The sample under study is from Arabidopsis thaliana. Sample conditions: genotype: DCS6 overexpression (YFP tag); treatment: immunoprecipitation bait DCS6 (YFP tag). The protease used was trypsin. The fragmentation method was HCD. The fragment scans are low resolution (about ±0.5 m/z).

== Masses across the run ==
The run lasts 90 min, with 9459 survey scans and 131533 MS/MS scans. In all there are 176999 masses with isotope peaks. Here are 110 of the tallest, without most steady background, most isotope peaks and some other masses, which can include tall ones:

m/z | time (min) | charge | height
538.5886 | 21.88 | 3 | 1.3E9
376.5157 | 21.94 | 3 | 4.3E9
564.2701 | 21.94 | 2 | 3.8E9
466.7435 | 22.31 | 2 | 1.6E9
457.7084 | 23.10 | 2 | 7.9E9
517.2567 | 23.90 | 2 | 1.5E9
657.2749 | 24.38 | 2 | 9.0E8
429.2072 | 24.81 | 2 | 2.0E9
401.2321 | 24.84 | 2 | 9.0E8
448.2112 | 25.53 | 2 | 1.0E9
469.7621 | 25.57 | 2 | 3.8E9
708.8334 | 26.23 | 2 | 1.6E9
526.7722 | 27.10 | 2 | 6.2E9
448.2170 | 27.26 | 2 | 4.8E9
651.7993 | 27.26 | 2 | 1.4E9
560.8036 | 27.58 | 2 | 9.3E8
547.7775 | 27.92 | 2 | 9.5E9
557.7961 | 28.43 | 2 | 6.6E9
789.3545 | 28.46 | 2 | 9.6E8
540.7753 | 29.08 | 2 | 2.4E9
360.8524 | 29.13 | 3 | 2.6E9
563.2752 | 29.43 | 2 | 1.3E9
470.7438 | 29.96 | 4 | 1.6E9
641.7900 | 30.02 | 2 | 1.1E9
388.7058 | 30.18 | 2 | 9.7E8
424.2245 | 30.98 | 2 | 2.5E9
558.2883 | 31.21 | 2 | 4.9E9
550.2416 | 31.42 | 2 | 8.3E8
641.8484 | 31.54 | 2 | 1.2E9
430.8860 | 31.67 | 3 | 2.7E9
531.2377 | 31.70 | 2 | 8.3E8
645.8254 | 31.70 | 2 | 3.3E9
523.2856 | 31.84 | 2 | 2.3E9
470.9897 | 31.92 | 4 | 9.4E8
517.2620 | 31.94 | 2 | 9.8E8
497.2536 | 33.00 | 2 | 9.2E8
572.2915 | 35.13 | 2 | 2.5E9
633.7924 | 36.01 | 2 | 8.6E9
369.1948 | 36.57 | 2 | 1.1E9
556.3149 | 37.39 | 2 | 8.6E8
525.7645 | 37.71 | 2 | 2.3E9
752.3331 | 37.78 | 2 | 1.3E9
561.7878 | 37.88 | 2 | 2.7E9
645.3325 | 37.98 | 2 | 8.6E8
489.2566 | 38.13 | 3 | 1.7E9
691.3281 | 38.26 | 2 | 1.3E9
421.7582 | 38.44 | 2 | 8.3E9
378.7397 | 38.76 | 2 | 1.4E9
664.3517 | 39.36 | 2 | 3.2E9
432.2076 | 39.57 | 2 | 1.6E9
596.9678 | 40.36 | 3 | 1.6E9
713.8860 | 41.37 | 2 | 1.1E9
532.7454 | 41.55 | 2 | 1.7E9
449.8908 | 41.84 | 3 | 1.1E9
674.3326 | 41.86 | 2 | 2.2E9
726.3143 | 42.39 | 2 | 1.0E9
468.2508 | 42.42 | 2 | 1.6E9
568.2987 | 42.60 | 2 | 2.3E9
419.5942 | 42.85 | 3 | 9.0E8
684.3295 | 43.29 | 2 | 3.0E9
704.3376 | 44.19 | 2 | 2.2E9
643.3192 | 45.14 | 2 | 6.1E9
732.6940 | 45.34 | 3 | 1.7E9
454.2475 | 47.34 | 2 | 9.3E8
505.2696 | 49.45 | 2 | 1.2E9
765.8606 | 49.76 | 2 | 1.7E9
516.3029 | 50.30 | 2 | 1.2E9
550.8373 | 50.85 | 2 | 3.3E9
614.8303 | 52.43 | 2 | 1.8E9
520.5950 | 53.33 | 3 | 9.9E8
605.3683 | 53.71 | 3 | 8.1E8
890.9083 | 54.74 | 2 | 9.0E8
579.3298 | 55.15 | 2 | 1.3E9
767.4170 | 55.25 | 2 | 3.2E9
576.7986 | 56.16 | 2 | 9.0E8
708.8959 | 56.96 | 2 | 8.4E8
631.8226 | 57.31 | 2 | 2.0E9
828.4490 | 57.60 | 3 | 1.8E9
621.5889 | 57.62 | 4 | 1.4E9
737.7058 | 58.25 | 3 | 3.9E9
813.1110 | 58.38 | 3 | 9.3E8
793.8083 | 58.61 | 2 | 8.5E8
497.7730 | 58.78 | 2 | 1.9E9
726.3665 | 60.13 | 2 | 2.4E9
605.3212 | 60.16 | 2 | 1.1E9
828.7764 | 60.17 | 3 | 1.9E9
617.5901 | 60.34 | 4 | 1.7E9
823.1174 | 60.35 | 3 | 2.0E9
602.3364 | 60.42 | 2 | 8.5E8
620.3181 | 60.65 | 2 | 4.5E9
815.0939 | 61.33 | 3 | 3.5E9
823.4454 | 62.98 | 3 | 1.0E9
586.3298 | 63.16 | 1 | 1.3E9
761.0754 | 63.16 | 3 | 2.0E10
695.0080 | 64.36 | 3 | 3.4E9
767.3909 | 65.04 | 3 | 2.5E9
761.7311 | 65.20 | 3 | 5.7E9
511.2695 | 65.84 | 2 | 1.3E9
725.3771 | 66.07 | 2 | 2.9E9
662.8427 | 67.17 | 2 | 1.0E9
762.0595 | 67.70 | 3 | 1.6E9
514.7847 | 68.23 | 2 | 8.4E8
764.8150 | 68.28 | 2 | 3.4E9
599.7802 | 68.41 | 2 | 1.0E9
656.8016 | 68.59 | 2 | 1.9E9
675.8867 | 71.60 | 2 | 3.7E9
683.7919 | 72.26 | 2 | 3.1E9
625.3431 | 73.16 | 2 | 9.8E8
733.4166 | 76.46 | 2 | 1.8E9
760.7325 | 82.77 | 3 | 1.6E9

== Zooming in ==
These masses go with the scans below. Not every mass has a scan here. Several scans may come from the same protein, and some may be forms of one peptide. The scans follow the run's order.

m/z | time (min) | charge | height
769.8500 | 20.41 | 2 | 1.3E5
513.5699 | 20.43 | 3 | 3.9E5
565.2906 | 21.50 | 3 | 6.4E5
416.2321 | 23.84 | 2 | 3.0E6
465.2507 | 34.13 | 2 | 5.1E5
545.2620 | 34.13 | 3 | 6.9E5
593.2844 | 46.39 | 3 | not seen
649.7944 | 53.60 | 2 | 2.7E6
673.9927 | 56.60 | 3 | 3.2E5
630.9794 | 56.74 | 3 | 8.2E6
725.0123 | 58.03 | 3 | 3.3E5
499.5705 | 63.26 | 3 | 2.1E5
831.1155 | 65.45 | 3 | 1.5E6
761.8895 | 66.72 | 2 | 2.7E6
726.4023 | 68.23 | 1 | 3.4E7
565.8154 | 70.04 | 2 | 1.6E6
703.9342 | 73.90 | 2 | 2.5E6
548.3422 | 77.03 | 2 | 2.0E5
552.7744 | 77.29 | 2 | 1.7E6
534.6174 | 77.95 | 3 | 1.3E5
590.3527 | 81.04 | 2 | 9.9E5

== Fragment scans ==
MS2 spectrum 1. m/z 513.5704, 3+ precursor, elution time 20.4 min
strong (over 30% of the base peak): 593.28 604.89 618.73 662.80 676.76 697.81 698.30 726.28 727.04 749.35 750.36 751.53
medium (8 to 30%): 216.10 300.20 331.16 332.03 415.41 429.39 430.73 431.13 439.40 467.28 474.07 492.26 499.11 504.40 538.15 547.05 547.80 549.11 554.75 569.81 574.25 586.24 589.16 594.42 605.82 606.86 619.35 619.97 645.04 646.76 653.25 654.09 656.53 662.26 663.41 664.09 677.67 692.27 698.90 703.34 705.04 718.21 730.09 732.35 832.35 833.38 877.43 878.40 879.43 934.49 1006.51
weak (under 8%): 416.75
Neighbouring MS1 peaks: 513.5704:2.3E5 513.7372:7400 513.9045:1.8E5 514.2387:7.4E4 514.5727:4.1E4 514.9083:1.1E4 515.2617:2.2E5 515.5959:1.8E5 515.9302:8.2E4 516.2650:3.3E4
Matched peaks: 492.26: y4; 593.28: y5; 692.27: y6; 749.35: y7; 877.43: y8; 439.40: y8++; 1006.51: y9; 604.89: y11++; 662.80: y12++; 698.30: y13++; 726.28: y14++; 216.10: b3; 331.16: b4; 618.73: b13++; 732.35: y7-NH3; 594.42: y5 13C; 750.36: y7 13C
Top hit: SGADDSEKGVTSTER
Est. probability: 0.99
From: Phosphatidylinositol-3-phosphatase SAC1 (SAC1, Q7XZU3)

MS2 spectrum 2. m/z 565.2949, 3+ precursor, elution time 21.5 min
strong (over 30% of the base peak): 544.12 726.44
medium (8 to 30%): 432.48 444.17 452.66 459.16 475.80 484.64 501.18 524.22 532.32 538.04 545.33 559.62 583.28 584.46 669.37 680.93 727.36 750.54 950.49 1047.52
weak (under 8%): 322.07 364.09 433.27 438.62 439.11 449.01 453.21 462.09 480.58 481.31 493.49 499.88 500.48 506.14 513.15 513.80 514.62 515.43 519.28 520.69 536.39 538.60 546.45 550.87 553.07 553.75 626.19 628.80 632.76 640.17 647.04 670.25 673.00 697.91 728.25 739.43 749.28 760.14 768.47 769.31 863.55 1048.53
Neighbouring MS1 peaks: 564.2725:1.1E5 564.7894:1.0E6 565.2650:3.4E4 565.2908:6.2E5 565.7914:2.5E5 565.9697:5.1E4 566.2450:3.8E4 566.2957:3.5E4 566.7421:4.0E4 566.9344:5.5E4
Matched peaks: 459.16: y3; 669.37: y5; 726.44: y6; 863.55: y7; 432.48: y7++; 950.49: y8; 1047.52: y9; 524.22: y9++; 519.28: b4; 484.64: b8++; 501.18: b4-H2O; 475.80: y8++ or b8-H2O++; 559.62: precursor-H2O+++; 670.25: y5 13C; 1048.53: y9 13C
Top hit: RM(ox)NTKPSHGPIHFR
Est. probability: 0.99
From: Large ribosomal subunit protein uL13z (RPL13AA, Q9SFU1) (or a close relative)

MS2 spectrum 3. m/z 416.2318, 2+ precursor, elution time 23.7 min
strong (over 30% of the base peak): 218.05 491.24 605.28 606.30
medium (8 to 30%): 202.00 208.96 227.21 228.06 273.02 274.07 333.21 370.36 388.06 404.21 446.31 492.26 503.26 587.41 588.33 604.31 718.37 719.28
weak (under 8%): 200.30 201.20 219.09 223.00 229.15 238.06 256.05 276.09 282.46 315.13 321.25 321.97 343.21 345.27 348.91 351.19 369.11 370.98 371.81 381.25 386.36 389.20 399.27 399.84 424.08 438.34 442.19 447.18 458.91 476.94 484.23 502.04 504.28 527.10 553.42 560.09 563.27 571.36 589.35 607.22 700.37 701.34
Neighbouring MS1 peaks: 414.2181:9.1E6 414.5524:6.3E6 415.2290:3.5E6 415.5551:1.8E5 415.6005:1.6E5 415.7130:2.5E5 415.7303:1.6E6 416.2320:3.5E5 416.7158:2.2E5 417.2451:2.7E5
Matched peaks: 218.05: y2; 333.21: y3; 404.21: y4; 491.24: y5; 605.28: y6; 718.37: y7; 227.21: b2; 315.13: y3-H2O; 588.33: y6-NH3; 700.37: y7-H2O; 701.34: y7-NH3; 492.26: y5 13C; 589.35: y6-NH3 13C; 606.30: y6 13C
Top hit: LLNSADAK
Est. probability: 0.99
From: hypothetical protein (AT9943_LOCUS7709, A0A7G2EB68)

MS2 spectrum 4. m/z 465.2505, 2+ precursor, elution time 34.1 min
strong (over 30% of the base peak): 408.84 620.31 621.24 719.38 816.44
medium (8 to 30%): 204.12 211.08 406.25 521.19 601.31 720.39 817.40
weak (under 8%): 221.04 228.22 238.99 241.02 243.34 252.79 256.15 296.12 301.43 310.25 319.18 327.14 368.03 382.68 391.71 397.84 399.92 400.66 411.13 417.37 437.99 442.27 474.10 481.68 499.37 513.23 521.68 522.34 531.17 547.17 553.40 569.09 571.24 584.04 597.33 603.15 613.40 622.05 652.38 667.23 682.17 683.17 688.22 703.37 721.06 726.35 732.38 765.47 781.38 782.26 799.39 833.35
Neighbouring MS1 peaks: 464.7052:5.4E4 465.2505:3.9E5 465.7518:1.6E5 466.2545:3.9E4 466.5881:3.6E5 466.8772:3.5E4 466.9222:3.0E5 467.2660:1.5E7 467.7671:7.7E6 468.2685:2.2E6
Matched peaks: 204.12: y2; 319.18: y3; 406.25: y4; 521.19: y5; 620.31: y6; 719.38: y7; 816.44: y8; 408.84: y8++; 211.08: b2; 310.25: b3; 726.35: b7; 799.39: y8-NH3; 765.47: b8-H2O; 621.24: y6 13C; 720.39: y7 13C; 817.40: y8 13C
Top hit: LPVVDSDGK
Est. probability: 0.99
From: CBS domain-containing protein CBSX1, chloroplastic (CBSX1, O23193)

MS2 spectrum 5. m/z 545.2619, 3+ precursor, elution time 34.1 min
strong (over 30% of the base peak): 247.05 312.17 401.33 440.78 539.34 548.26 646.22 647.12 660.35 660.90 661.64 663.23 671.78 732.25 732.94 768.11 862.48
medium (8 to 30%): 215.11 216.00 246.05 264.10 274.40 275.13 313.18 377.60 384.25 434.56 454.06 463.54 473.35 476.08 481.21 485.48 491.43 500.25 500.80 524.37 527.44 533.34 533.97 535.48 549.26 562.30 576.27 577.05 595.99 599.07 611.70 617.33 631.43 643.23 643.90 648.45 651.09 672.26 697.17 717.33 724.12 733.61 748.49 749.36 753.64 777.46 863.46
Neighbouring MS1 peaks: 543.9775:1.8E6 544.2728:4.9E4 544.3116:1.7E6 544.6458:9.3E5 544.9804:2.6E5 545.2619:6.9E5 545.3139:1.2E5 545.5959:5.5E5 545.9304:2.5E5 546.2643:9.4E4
Matched peaks: 401.33: y3; 548.26: y4; 647.12: y5; 748.49: y6; 862.48: y7; 500.25: y8++; 643.23: y12++; 671.78: y13++; 753.64: y14++; 264.10: a2; 275.13: b2-NH3 or y4++; 617.33: b12++ or b7-H2O; 539.34: precursor-H2O+++; 549.26: y4 13C; 749.36: y6 13C; 863.46: y7 13C
Top hit: QYGGSAAHNTVFPER
Est. probability: 0.99
From: Phosphatidylinositol-3-phosphatase SAC1 (SAC1, Q7XZU3)

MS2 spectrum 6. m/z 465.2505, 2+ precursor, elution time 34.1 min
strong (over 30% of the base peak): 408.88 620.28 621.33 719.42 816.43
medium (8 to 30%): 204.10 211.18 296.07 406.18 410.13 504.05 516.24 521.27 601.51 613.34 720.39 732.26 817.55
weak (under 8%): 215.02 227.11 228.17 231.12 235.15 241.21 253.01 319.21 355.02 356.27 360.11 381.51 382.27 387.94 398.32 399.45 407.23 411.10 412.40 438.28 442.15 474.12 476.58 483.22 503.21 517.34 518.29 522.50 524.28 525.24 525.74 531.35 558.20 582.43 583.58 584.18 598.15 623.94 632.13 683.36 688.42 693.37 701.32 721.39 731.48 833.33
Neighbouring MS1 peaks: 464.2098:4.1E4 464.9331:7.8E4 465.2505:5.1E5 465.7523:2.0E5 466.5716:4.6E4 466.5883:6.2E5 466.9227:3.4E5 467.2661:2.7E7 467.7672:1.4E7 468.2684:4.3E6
The same precursor as scan 4 and at about the same time. Shared peaks include scan 4's y2, y3, y4, y5, y6, y7, y8 and y8++.
Matched peaks: 204.10: y2; 319.21: y3; 406.18: y4; 521.27: y5; 620.28: y6; 719.42: y7; 816.43: y8; 408.88: y8++; 211.18: b2; 524.28: b5; 503.21: y5-H2O; 701.32: y7-H2O; 407.23: y4 13C; 621.33: y6 13C; 720.39: y7 13C; 817.55: y8 13C
Top hit: LPVVDSDGK
Est. probability: 0.99
From: CBS domain-containing protein CBSX1, chloroplastic (CBSX1, O23193)

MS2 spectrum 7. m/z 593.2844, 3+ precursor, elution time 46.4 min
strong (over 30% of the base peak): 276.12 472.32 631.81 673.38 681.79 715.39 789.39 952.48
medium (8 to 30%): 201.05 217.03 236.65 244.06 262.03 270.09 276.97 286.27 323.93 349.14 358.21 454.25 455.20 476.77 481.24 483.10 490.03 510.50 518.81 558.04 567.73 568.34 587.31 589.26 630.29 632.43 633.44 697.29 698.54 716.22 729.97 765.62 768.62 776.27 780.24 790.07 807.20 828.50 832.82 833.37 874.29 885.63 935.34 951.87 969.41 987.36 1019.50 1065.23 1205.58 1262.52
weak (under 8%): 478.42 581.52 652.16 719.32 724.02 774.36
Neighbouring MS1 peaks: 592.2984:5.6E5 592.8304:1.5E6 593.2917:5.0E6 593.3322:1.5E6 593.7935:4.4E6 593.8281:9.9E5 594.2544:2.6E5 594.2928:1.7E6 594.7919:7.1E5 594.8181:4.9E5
Matched peaks: 276.12: y2; 1019.50: y8; 510.50: y8++; 1205.58: y9; 1262.52: y10; 631.81: y10++; 681.79: y11++; 789.39: y13++; 833.37: y14++; 201.05: b2; 472.32: y4-H2O; 270.09: b3-H2O
Top hit: LSSEVGWNHYDTIKE
Est. probability: 0.99
From: Large ribosomal subunit protein uL13z (RPL13AA, Q9SFU1) (or a close relative)

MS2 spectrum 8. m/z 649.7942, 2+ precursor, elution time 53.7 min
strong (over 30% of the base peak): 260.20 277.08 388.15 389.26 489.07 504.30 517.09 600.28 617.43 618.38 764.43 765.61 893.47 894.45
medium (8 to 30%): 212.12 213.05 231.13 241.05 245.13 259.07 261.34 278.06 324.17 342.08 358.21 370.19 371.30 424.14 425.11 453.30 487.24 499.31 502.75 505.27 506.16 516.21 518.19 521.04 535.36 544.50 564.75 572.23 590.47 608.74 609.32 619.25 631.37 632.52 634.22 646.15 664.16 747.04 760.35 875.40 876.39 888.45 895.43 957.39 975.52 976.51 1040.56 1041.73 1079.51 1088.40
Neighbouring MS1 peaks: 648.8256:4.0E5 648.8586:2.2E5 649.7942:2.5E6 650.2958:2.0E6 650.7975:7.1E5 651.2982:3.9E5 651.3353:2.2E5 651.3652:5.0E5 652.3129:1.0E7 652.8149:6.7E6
Matched peaks: 260.20: y2; 389.26: y3; 504.30: y4; 617.43: y5; 764.43: y6; 893.47: y7; 1040.56: y8; 259.07: b2; 371.30: y3-H2O; 487.24: y4-NH3; 241.05: b2-H2O; 388.15: b3-H2O; 517.09: b4-H2O; 664.16: b5-H2O; 231.13: a2; 505.27: y4 13C; 518.19: b4-H2O 13C; 618.38: y5 13C; 765.61: y6 13C; 894.45: y7 13C; 1041.73: y8 13C
Top hit: EEM(ox)EFLDEIK
Est. probability: 0.99
From: Violaxanthin de-epoxidase, chloroplastic (VDE1, Q39249)

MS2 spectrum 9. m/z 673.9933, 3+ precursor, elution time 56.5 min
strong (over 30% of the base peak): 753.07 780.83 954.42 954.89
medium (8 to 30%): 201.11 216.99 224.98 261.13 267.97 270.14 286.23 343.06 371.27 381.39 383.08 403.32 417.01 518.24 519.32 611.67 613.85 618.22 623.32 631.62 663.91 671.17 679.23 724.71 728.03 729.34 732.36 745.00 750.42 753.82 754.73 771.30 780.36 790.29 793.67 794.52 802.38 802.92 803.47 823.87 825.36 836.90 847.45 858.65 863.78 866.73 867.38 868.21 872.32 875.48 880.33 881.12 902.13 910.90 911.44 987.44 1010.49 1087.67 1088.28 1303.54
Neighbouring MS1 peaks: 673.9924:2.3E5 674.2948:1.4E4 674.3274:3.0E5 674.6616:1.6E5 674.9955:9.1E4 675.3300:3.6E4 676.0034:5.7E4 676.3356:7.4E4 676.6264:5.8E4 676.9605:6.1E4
Against scan 7, the neutral mass is about 242.13 Da heavier. Recurring here: that scan's b2. Moved by the same mass, divided by the ion's charge: that scan's y2 to 518.24 (y4 here), y8++ to 631.62 (y10++ here), y10++ to 753.07 (y12++ here), y11++ to 802.38 (y13++ here), y13++ to 910.90 (y15++ here).
Matched peaks: 261.13: y2; 518.24: y4; 732.36: y6; 847.45: y7; 631.62: y10++; 753.07: y12++; 802.38: y13++; 867.38: y14++; 910.90: y15++; 954.42: y16++; 201.11: b2; 880.33: b15++; 270.14: b3-H2O; 1010.49: y8 or b9
Top hit: LSSEVGWNHYDTIKELE
Est. probability: 0.99
From: Large ribosomal subunit protein uL13z (RPL13AA, Q9SFU1) (or a close relative)

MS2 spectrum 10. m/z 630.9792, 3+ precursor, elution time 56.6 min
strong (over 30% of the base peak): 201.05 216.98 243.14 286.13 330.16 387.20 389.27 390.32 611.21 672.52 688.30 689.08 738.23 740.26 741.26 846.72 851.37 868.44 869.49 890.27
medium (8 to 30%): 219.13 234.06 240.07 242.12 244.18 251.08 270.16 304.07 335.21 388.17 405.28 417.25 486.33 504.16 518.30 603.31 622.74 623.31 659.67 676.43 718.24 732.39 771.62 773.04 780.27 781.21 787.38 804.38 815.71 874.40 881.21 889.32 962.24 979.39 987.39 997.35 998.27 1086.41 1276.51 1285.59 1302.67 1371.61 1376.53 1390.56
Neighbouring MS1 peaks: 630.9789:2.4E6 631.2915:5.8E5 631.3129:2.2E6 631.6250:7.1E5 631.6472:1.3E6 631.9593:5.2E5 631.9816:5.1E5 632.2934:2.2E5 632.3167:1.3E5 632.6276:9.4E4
Relative to scan 7, the neutral mass is about 113.08 Da heavier. Shared peaks include scan 7's b2. Shifted by that mass, divided by the ion's charge: scan 7's y2 to 389.27 (y3 here), y10++ to 688.30 (y11++ here), y11++ to 738.23 (y12++ here).
Matched peaks: 389.27: y3; 603.31: y5; 718.24: y6; 881.21: y7; 659.67: y10++; 688.30: y11++; 738.23: y12++; 889.32: y15++; 201.05: b2; 417.25: b4; 815.71: b14++; 270.16: b3-H2O; 1371.61: b12-H2O
Top hit: LSSEVGWNHYDTIKEL
Est. probability: 0.99
From: Large ribosomal subunit protein uL13z (RPL13AA, Q9SFU1) (or a close relative)

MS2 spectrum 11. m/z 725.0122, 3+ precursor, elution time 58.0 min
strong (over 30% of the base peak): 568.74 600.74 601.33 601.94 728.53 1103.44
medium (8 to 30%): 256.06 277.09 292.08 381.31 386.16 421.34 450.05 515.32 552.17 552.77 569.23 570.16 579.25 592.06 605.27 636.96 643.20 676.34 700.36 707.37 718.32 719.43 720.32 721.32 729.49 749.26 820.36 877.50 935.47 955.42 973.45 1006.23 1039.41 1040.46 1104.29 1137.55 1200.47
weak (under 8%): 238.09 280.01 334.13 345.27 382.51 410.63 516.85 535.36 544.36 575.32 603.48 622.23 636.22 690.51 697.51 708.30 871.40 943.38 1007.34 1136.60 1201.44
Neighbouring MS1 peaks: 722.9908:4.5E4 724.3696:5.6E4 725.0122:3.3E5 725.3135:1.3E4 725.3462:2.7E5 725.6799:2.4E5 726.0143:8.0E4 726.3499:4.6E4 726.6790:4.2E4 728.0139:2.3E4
Matched peaks: 450.05: y3; 579.25: y4; 707.37: y5; 820.36: y6; 410.63: y6++; 935.47: y7; 1103.44: y9; 1200.47: y10; 600.74: y10++; 636.22: y11++; 728.53: y13++; 292.08: b3; 605.27: b6; 718.32: b7; 973.45: b10; 700.36: b7-H2O; 955.42: b10-H2O; 575.32: b12-H2O++; 708.30: y5 13C; 1104.29: y9 13C; 1201.44: y10 13C
Top hit: SGFEPSIPSAPPADLQEQM(ox)R
Est. probability: 0.99
From: Outer envelope protein 61 (OEP61, B7ZWR6)

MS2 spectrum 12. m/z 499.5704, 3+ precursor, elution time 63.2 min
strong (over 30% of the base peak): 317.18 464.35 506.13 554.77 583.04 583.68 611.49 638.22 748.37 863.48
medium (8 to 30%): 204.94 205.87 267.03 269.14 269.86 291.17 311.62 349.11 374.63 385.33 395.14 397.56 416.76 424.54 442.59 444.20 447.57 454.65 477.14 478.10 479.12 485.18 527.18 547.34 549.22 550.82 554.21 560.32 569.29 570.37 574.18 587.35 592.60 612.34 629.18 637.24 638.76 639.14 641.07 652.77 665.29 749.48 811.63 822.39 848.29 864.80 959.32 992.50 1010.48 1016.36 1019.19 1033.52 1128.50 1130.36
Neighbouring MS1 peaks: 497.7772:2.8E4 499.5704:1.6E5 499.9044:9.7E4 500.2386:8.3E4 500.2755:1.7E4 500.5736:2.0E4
Matched peaks: 317.18: y3; 464.35: y4; 611.49: y5; 748.37: y6; 863.48: y7; 1010.48: y8; 506.13: y8++; 554.77: y9++; 583.04: y10++; 204.94: b2; 1033.52: b9; 612.34: y5 13C
Top hit: GM(ox)QGPFDHFFGLK
Est. probability: 0.99
From: Thiamine biosynthetic bifunctional enzyme TH1, chloroplastic (TH1, Q5M731)

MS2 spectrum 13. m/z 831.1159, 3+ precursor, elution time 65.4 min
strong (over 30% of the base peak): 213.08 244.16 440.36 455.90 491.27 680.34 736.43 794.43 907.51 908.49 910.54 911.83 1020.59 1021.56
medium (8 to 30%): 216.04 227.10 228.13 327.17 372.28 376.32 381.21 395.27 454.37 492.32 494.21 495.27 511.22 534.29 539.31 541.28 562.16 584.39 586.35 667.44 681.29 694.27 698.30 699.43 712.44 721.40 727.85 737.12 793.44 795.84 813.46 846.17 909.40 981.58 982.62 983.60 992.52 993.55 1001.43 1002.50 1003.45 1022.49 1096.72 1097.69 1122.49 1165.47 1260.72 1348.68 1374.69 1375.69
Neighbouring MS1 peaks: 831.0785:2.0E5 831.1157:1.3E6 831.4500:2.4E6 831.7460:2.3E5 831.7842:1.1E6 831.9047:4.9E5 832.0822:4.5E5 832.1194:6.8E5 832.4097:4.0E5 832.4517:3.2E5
Matched peaks: 244.16: y2; 372.28: y3; 584.39: y5; 712.44: y6; 813.46: y7; 910.54: y8; 455.90: y8++; 981.58: y9; 1096.72: y10; 1374.69: y12; 736.43: y13++; 381.21: b4; 494.21: b5; 680.34: b6; 793.44: b7; 907.51: b8; 1020.59: b9; 698.30: b12++; 227.10: y2-NH3; 992.52: a9; 454.37: b8++ or y4-NH3; 491.27: y13+++ or y9++; 681.29: b6 13C; 908.49: b8 13C; 982.62: y9 13C; 1021.56: b9 13C; 1097.69: y10 13C; 1375.69: y12 13C
Top hit: VSHGLWLNIPDYDAPTQLVKPK
Est. probability: 0.99
From: UDP-arabinopyranose mutase 2 (RGP2, Q9LFW1) (or a close relative)

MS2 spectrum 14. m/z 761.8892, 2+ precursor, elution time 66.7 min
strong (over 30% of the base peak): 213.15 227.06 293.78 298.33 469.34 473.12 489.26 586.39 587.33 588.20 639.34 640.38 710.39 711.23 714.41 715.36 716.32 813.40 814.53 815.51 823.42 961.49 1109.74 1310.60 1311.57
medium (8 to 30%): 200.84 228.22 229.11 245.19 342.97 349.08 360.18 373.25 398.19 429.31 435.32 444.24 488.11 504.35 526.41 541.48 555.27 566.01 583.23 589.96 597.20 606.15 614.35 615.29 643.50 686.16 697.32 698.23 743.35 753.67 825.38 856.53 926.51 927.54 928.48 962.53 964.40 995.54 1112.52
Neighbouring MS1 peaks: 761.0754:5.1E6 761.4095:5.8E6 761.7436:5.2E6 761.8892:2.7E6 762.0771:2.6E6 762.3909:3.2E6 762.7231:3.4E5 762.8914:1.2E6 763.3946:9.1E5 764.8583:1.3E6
Matched peaks: 227.06: y2; 298.33: y3; 639.34: y6; 710.39: y7; 823.42: y8; 1310.60: y12; 213.15: b2; 813.40: b7; 555.27: b5-NH3; 995.54: b9-H2O
Top hit: LVDDEQLAELVAAH
Est. probability: 0.70
From: Protein CELLULOSE SYNTHASE INTERACTIVE 1 (CSI1, F4IIM1), if the peptide is right

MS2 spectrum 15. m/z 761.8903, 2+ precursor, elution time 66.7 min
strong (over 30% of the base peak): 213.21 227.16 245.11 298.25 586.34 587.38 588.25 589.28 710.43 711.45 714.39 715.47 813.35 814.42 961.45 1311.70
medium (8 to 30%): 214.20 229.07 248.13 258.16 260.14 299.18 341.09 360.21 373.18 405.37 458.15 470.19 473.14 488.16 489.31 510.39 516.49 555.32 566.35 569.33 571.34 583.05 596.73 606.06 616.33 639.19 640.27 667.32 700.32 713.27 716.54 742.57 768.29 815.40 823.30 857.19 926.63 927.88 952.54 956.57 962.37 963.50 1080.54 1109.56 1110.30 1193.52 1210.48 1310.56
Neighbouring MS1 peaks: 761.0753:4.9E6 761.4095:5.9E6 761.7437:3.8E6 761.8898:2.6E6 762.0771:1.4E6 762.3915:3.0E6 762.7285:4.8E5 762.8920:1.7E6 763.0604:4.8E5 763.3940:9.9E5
Matched peaks: 227.16: y2; 298.25: y3; 510.39: y5; 639.19: y6; 710.43: y7; 823.30: y8; 1080.54: y10; 1310.56: y12; 213.21: b2; 700.32: b6; 813.35: b7; 1109.56: b10-NH3
Top hit: LVDDEQLAELVAAH
Est. probability: 0.98
From: Protein CELLULOSE SYNTHASE INTERACTIVE 1 (CSI1, F4IIM1)

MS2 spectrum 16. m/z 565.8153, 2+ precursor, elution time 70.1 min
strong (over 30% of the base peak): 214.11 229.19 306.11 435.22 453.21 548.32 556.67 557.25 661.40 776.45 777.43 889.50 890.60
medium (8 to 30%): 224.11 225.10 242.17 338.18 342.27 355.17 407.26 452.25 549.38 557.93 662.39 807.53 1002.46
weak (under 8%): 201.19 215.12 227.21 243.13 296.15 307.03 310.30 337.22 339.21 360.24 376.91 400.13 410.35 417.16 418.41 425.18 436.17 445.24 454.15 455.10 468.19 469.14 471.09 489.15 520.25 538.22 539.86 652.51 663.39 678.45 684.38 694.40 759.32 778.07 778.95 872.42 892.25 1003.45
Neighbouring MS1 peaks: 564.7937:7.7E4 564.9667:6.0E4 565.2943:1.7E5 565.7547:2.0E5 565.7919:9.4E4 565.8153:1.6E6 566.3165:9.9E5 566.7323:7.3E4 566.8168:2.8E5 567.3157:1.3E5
Matched peaks: 306.11: y2; 435.22: y3; 548.32: y4; 661.40: y5; 776.45: y6; 889.50: y7; 445.24: y7++; 1002.46: y8; 242.17: b2; 355.17: b3; 417.16: y3-H2O; 759.32: y6-NH3; 872.42: y7-NH3; 224.11: b2-H2O; 337.22: b3-H2O; 338.18: b3-NH3; 452.25: b4-H2O; 453.21: b4-NH3; 678.45: b6-H2O; 807.53: b7-H2O; 214.11: a2; 557.25: precursor-H2O++; 436.17: y3 13C; 454.15: b4-NH3 13C; 549.38: y4 13C; 662.39: y5 13C; 777.43: y6 13C; 890.60: y7 13C; 1003.45: y8 13C
Top hit: QLLDLIEMR
Est. probability: 0.99
From: Protein CELLULOSE SYNTHASE INTERACTIVE 1 (CSI1, F4IIM1)

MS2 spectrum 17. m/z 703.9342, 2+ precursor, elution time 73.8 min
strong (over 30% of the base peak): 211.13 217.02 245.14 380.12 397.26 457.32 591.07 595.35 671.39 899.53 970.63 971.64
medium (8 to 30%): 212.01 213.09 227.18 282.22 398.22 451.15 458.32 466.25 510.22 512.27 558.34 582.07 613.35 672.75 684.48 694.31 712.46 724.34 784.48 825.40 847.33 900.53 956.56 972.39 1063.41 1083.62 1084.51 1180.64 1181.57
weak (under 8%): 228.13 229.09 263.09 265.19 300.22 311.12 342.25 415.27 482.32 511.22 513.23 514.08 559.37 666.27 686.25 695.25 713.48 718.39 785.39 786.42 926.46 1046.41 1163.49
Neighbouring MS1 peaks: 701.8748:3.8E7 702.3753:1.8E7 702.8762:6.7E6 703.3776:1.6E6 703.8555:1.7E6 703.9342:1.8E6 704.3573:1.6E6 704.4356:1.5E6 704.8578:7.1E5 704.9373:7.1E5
Matched peaks: 457.32: y4; 558.34: y5; 671.39: y6; 784.48: y7; 899.53: y8; 970.63: y9; 1083.62: y10; 1180.64: y11; 591.07: y11++; 227.18: b2; 342.25: y3-H2O; 718.39: b7-H2O; 458.32: y4 13C; 559.37: y5 13C; 785.39: y7 13C; 900.53: y8 13C; 971.64: y9 13C; 1084.51: y10 13C; 1181.57: y11 13C
Top hit: LLPIADIITPNVK
Est. probability: 0.99
From: Thiamine biosynthetic bifunctional enzyme TH1, chloroplastic (TH1, Q5M731)

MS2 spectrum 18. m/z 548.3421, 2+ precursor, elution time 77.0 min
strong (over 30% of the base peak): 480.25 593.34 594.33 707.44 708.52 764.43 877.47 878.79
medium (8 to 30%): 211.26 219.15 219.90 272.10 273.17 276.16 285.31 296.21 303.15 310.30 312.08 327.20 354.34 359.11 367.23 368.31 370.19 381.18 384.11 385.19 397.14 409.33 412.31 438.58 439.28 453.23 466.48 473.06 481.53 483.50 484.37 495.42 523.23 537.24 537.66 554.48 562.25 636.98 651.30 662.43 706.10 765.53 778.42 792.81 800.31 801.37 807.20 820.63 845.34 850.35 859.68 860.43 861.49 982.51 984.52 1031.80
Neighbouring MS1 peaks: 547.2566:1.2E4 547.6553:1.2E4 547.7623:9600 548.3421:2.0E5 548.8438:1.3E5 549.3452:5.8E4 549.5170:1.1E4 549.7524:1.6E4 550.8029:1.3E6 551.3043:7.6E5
Matched peaks: 219.15: y2; 276.16: y3; 982.51: y11; 211.26: b2; 310.30: b3; 409.33: b4; 480.25: b5; 593.34: b6; 707.44: b8; 820.63: b9; 877.47: b10
Top hit: LPVVAIGGIGIS
Est. probability: 0.99
From: Thiamine biosynthetic bifunctional enzyme TH1, chloroplastic (TH1, Q5M731)

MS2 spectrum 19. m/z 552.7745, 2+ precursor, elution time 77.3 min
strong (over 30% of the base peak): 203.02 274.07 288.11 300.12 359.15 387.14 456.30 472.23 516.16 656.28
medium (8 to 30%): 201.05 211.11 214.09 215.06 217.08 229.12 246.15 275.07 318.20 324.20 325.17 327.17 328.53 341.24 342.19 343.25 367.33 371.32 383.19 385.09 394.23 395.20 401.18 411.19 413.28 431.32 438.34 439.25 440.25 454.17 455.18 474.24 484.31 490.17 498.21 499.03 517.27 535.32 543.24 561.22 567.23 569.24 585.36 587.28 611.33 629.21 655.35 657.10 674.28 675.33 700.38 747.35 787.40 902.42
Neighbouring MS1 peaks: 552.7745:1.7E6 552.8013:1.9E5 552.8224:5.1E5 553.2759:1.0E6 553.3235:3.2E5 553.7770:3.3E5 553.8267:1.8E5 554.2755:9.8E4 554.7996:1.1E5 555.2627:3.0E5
Matched peaks: 318.20: y3; 431.32: y4; 274.07: b3; 387.14: b4; 474.24: b5; 674.28: b7; 787.40: b8; 300.12: y3-H2O; 656.28: b7-H2O; 246.15: a3; 359.15: a4; 203.02: b2 or y2; 902.42: y9 or b9; 657.10: b7-H2O 13C; 675.33: b7 13C
Top hit: SDAISEALDAL
Est. probability: 0.99
From: Protein CELLULOSE SYNTHASE INTERACTIVE 1 (CSI1, F4IIM1)

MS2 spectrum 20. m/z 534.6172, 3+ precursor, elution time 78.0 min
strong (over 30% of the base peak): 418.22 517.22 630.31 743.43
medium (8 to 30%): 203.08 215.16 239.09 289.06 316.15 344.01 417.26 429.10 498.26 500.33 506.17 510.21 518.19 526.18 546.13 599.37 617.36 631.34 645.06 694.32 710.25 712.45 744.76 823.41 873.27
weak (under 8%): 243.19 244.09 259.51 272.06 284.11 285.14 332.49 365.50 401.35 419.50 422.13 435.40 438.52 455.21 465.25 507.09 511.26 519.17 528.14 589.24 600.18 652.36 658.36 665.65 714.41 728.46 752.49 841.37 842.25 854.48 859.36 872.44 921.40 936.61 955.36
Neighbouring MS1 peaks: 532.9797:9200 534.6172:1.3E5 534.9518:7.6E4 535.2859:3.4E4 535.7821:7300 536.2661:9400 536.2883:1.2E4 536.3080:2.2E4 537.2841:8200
Matched peaks: 289.06: y2; 418.22: y3; 517.22: y4; 630.31: y5; 743.43: y6; 872.44: y7; 203.08: b2; 417.26: b4; 546.13: b5; 617.36: b6; 859.36: b8; 714.41: b13++; 854.48: y7-H2O; 284.11: b3-H2O; 841.37: b8-H2O; 589.24: a6; 518.19: y4 13C; 631.34: y5 13C
Top hit: TTVDEALELLVENR
Est. probability: 0.99
From: CBS domain-containing protein CBSX1, chloroplastic (CBSX1, O23193)

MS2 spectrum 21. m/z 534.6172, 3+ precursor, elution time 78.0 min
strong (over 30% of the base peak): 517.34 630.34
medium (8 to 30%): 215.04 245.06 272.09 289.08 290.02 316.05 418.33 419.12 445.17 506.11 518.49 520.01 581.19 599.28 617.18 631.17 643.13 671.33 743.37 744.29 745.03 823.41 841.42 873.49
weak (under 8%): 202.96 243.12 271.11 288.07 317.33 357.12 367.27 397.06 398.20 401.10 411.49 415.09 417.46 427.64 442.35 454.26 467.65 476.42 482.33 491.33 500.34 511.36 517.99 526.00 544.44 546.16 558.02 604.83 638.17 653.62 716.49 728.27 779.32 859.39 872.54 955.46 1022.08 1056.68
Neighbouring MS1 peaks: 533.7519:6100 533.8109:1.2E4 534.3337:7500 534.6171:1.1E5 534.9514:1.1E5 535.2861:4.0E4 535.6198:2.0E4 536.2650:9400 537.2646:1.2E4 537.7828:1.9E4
Same precursor as scan 20 and at about the same time. Recurring here: scan 20's b5, b6, b8, y2, y4, y5, y6 and y7.
Matched peaks: 289.08: y2; 517.34: y4; 630.34: y5; 743.37: y6; 872.54: y7; 1056.68: y9; 546.16: b5; 617.18: b6; 859.39: b8; 271.11: y2-H2O; 272.09: y2-NH3; 401.10: y3-NH3; 520.01: y9-H2O++; 599.28: b6-H2O; 631.17: y5 13C; 744.29: y6 13C
Top hit: TTVDEALELLVENR
Est. probability: 0.99
From: CBS domain-containing protein CBSX1, chloroplastic (CBSX1, O23193)

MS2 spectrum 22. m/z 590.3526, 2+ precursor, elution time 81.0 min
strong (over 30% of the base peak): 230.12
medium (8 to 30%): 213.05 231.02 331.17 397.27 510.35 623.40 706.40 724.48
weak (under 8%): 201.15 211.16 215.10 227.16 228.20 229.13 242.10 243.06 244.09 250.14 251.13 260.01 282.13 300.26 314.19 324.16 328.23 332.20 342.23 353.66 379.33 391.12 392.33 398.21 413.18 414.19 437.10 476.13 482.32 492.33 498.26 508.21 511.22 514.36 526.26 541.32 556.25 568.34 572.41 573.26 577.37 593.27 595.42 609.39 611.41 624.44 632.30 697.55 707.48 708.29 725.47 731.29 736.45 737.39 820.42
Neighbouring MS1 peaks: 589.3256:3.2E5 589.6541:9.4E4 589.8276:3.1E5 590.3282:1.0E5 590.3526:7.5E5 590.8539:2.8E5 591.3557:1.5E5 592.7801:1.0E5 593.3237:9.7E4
Against scan 17, this peptide measures about 227.16 Da lighter. Recurring here: that scan's b2. Shifted by that mass: scan 17's y4 to 230.12 (y2 here), y5 to 331.17 (y3 here).
Matched peaks: 230.12: y2; 331.17: y3; 227.16: b2; 324.16: b3; 623.40: b6; 736.45: b7; 213.05: y2-NH3; 624.44: b6 13C; 737.39: b7 13C
Top hit: LLPIADIITPN
Est. probability: 0.99
From: Thiamine biosynthetic bifunctional enzyme TH1, chloroplastic (TH1, Q5M731)

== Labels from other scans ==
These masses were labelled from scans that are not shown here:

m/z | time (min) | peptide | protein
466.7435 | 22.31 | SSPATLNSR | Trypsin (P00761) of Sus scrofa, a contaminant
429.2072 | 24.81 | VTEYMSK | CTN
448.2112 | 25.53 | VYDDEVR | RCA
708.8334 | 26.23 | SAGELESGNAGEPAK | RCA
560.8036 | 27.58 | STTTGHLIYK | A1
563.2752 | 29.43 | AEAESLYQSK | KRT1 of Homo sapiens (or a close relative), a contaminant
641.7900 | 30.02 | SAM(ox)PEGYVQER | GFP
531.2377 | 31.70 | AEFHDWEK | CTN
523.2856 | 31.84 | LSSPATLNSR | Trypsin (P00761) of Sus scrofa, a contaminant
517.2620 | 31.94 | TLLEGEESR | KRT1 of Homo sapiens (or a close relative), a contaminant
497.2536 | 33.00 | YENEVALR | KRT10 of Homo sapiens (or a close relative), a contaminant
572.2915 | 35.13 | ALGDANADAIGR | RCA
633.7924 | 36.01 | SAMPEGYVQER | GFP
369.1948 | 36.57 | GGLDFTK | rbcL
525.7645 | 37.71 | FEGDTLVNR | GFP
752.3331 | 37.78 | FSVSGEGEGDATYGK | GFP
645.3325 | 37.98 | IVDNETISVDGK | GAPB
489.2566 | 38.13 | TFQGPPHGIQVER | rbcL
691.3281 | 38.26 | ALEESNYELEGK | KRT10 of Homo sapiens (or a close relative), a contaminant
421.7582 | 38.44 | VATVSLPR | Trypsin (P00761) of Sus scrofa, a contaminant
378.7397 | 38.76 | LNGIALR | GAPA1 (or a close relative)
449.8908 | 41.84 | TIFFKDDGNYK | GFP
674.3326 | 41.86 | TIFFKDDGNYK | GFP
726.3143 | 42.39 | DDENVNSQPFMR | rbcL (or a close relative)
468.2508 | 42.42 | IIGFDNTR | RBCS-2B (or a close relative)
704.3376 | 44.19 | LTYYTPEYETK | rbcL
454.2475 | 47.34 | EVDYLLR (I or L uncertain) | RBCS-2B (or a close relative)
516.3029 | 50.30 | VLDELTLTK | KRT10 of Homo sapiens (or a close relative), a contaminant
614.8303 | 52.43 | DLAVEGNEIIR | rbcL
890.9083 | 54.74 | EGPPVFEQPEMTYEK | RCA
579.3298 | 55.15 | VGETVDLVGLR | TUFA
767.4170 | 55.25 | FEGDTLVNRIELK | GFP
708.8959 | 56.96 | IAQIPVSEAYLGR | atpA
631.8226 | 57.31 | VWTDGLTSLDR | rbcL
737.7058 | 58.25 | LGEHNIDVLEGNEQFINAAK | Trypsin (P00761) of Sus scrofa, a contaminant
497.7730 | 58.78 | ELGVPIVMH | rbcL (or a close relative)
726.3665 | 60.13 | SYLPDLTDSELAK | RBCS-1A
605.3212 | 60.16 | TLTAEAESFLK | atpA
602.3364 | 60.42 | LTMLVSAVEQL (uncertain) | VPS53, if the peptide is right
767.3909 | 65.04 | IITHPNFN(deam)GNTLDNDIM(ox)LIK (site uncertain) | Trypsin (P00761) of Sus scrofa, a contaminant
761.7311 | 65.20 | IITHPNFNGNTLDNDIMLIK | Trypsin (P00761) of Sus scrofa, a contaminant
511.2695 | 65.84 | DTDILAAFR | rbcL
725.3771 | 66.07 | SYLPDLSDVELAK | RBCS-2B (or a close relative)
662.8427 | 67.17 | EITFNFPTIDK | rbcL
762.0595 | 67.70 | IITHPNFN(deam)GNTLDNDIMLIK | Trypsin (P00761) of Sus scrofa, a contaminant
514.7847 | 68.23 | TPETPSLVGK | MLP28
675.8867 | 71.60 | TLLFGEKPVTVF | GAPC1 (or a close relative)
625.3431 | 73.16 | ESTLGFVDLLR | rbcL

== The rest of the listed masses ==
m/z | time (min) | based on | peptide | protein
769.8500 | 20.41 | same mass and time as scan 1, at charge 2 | SGADDSEKGVTSTER | SAC1
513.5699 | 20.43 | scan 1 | SGADDSEKGVTSTER | SAC1
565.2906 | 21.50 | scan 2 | RM(ox)NTKPSHGPIHFR | RPL13AA (or a close relative)
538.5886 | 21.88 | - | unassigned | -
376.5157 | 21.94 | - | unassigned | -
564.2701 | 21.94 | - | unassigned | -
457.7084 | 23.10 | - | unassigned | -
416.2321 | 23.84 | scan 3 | LLNSADAK | hypothetical protein (A0A7G2EB68)
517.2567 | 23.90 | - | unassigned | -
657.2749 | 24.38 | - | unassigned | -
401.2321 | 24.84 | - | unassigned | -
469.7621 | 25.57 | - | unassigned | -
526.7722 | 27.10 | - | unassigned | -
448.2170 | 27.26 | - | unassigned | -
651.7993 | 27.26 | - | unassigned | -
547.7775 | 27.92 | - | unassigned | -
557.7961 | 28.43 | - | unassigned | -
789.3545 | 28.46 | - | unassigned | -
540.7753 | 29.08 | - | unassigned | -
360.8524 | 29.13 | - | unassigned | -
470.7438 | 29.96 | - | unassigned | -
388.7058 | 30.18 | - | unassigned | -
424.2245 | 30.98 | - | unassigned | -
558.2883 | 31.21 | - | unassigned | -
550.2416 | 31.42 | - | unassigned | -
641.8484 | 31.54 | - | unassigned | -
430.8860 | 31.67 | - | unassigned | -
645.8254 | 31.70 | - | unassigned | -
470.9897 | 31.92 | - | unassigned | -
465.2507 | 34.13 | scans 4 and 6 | LPVVDSDGK | CBSX1
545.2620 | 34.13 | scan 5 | QYGGSAAHNTVFPER | SAC1
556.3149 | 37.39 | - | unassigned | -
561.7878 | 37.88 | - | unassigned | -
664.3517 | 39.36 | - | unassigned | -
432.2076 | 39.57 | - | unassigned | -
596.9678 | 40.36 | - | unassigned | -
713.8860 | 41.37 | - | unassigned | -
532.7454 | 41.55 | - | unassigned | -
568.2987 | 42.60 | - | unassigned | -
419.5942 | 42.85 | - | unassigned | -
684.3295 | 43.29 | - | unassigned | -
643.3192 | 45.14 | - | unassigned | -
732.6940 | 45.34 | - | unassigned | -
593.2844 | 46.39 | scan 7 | LSSEVGWNHYDTIKE | RPL13AA (or a close relative)
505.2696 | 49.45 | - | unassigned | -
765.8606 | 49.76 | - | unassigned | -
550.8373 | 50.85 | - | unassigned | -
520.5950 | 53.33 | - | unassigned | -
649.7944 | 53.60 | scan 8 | EEM(ox)EFLDEIK | VDE1
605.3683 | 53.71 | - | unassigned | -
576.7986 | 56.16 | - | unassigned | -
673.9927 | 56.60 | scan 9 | LSSEVGWNHYDTIKELE | RPL13AA (or a close relative)
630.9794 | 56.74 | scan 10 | LSSEVGWNHYDTIKEL | RPL13AA (or a close relative)
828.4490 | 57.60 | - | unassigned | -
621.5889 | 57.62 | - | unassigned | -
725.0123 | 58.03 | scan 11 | SGFEPSIPSAPPADLQEQM(ox)R | OEP61
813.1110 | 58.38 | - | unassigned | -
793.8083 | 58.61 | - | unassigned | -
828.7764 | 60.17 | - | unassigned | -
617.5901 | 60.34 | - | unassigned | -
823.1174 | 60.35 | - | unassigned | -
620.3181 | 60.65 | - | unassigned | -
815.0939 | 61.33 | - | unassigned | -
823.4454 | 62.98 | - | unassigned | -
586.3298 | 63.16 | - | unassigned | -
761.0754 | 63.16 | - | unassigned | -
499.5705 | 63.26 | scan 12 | GM(ox)QGPFDHFFGLK | TH1
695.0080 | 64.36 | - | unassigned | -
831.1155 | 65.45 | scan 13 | VSHGLWLNIPDYDAPTQLVKPK | RGP2 (or a close relative)
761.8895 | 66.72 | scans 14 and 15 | LVDDEQLAELVAAH | CSI1
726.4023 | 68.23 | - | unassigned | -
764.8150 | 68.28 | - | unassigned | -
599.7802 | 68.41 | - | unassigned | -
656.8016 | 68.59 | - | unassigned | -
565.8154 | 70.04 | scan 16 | QLLDLIEMR | CSI1
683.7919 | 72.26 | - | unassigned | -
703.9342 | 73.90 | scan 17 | LLPIADIITPNVK | TH1
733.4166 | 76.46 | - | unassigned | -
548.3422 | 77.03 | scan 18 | LPVVAIGGIGIS | TH1
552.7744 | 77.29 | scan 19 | SDAISEALDAL | CSI1
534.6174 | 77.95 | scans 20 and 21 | TTVDEALELLVENR | CBSX1
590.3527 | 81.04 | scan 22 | LLPIADIITPN | TH1
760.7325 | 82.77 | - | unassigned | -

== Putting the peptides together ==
- Scans 1 and 5: 2 peptides of Phosphatidylinositol-3-phosphatase SAC1 (SAC1, Q7XZU3). These scans cover residues 572-586 and 755-769 of its 912 residues.
- Scans 2, 7, 9 and 10: 4 peptides of Large ribosomal subunit protein uL13z (RPL13AA, Q9SFU1). These scans cover residues 66-79 and 146-162 of its 206 residues. Each could also come from a close relative.
- Scans 4, 6, 20 and 21: 2 peptides of CBS domain-containing protein CBSX1, chloroplastic (CBSX1, O23193). These scans cover residues 94-107 and 203-211 of its 236 residues.
- Scans 12, 17, 18 and 22: 4 peptides of Thiamine biosynthetic bifunctional enzyme TH1, chloroplastic (TH1, Q5M731). These scans cover residues 156-168, 283-295 and 465-476 of its 522 residues.
- Scans 15, 16 and 19: 3 peptides of Protein CELLULOSE SYNTHASE INTERACTIVE 1 (CSI1, F4IIM1). These scans cover residues 86-94, 843-853 and 1436-1449 of its 2150 residues. Scan 14 may belong here too.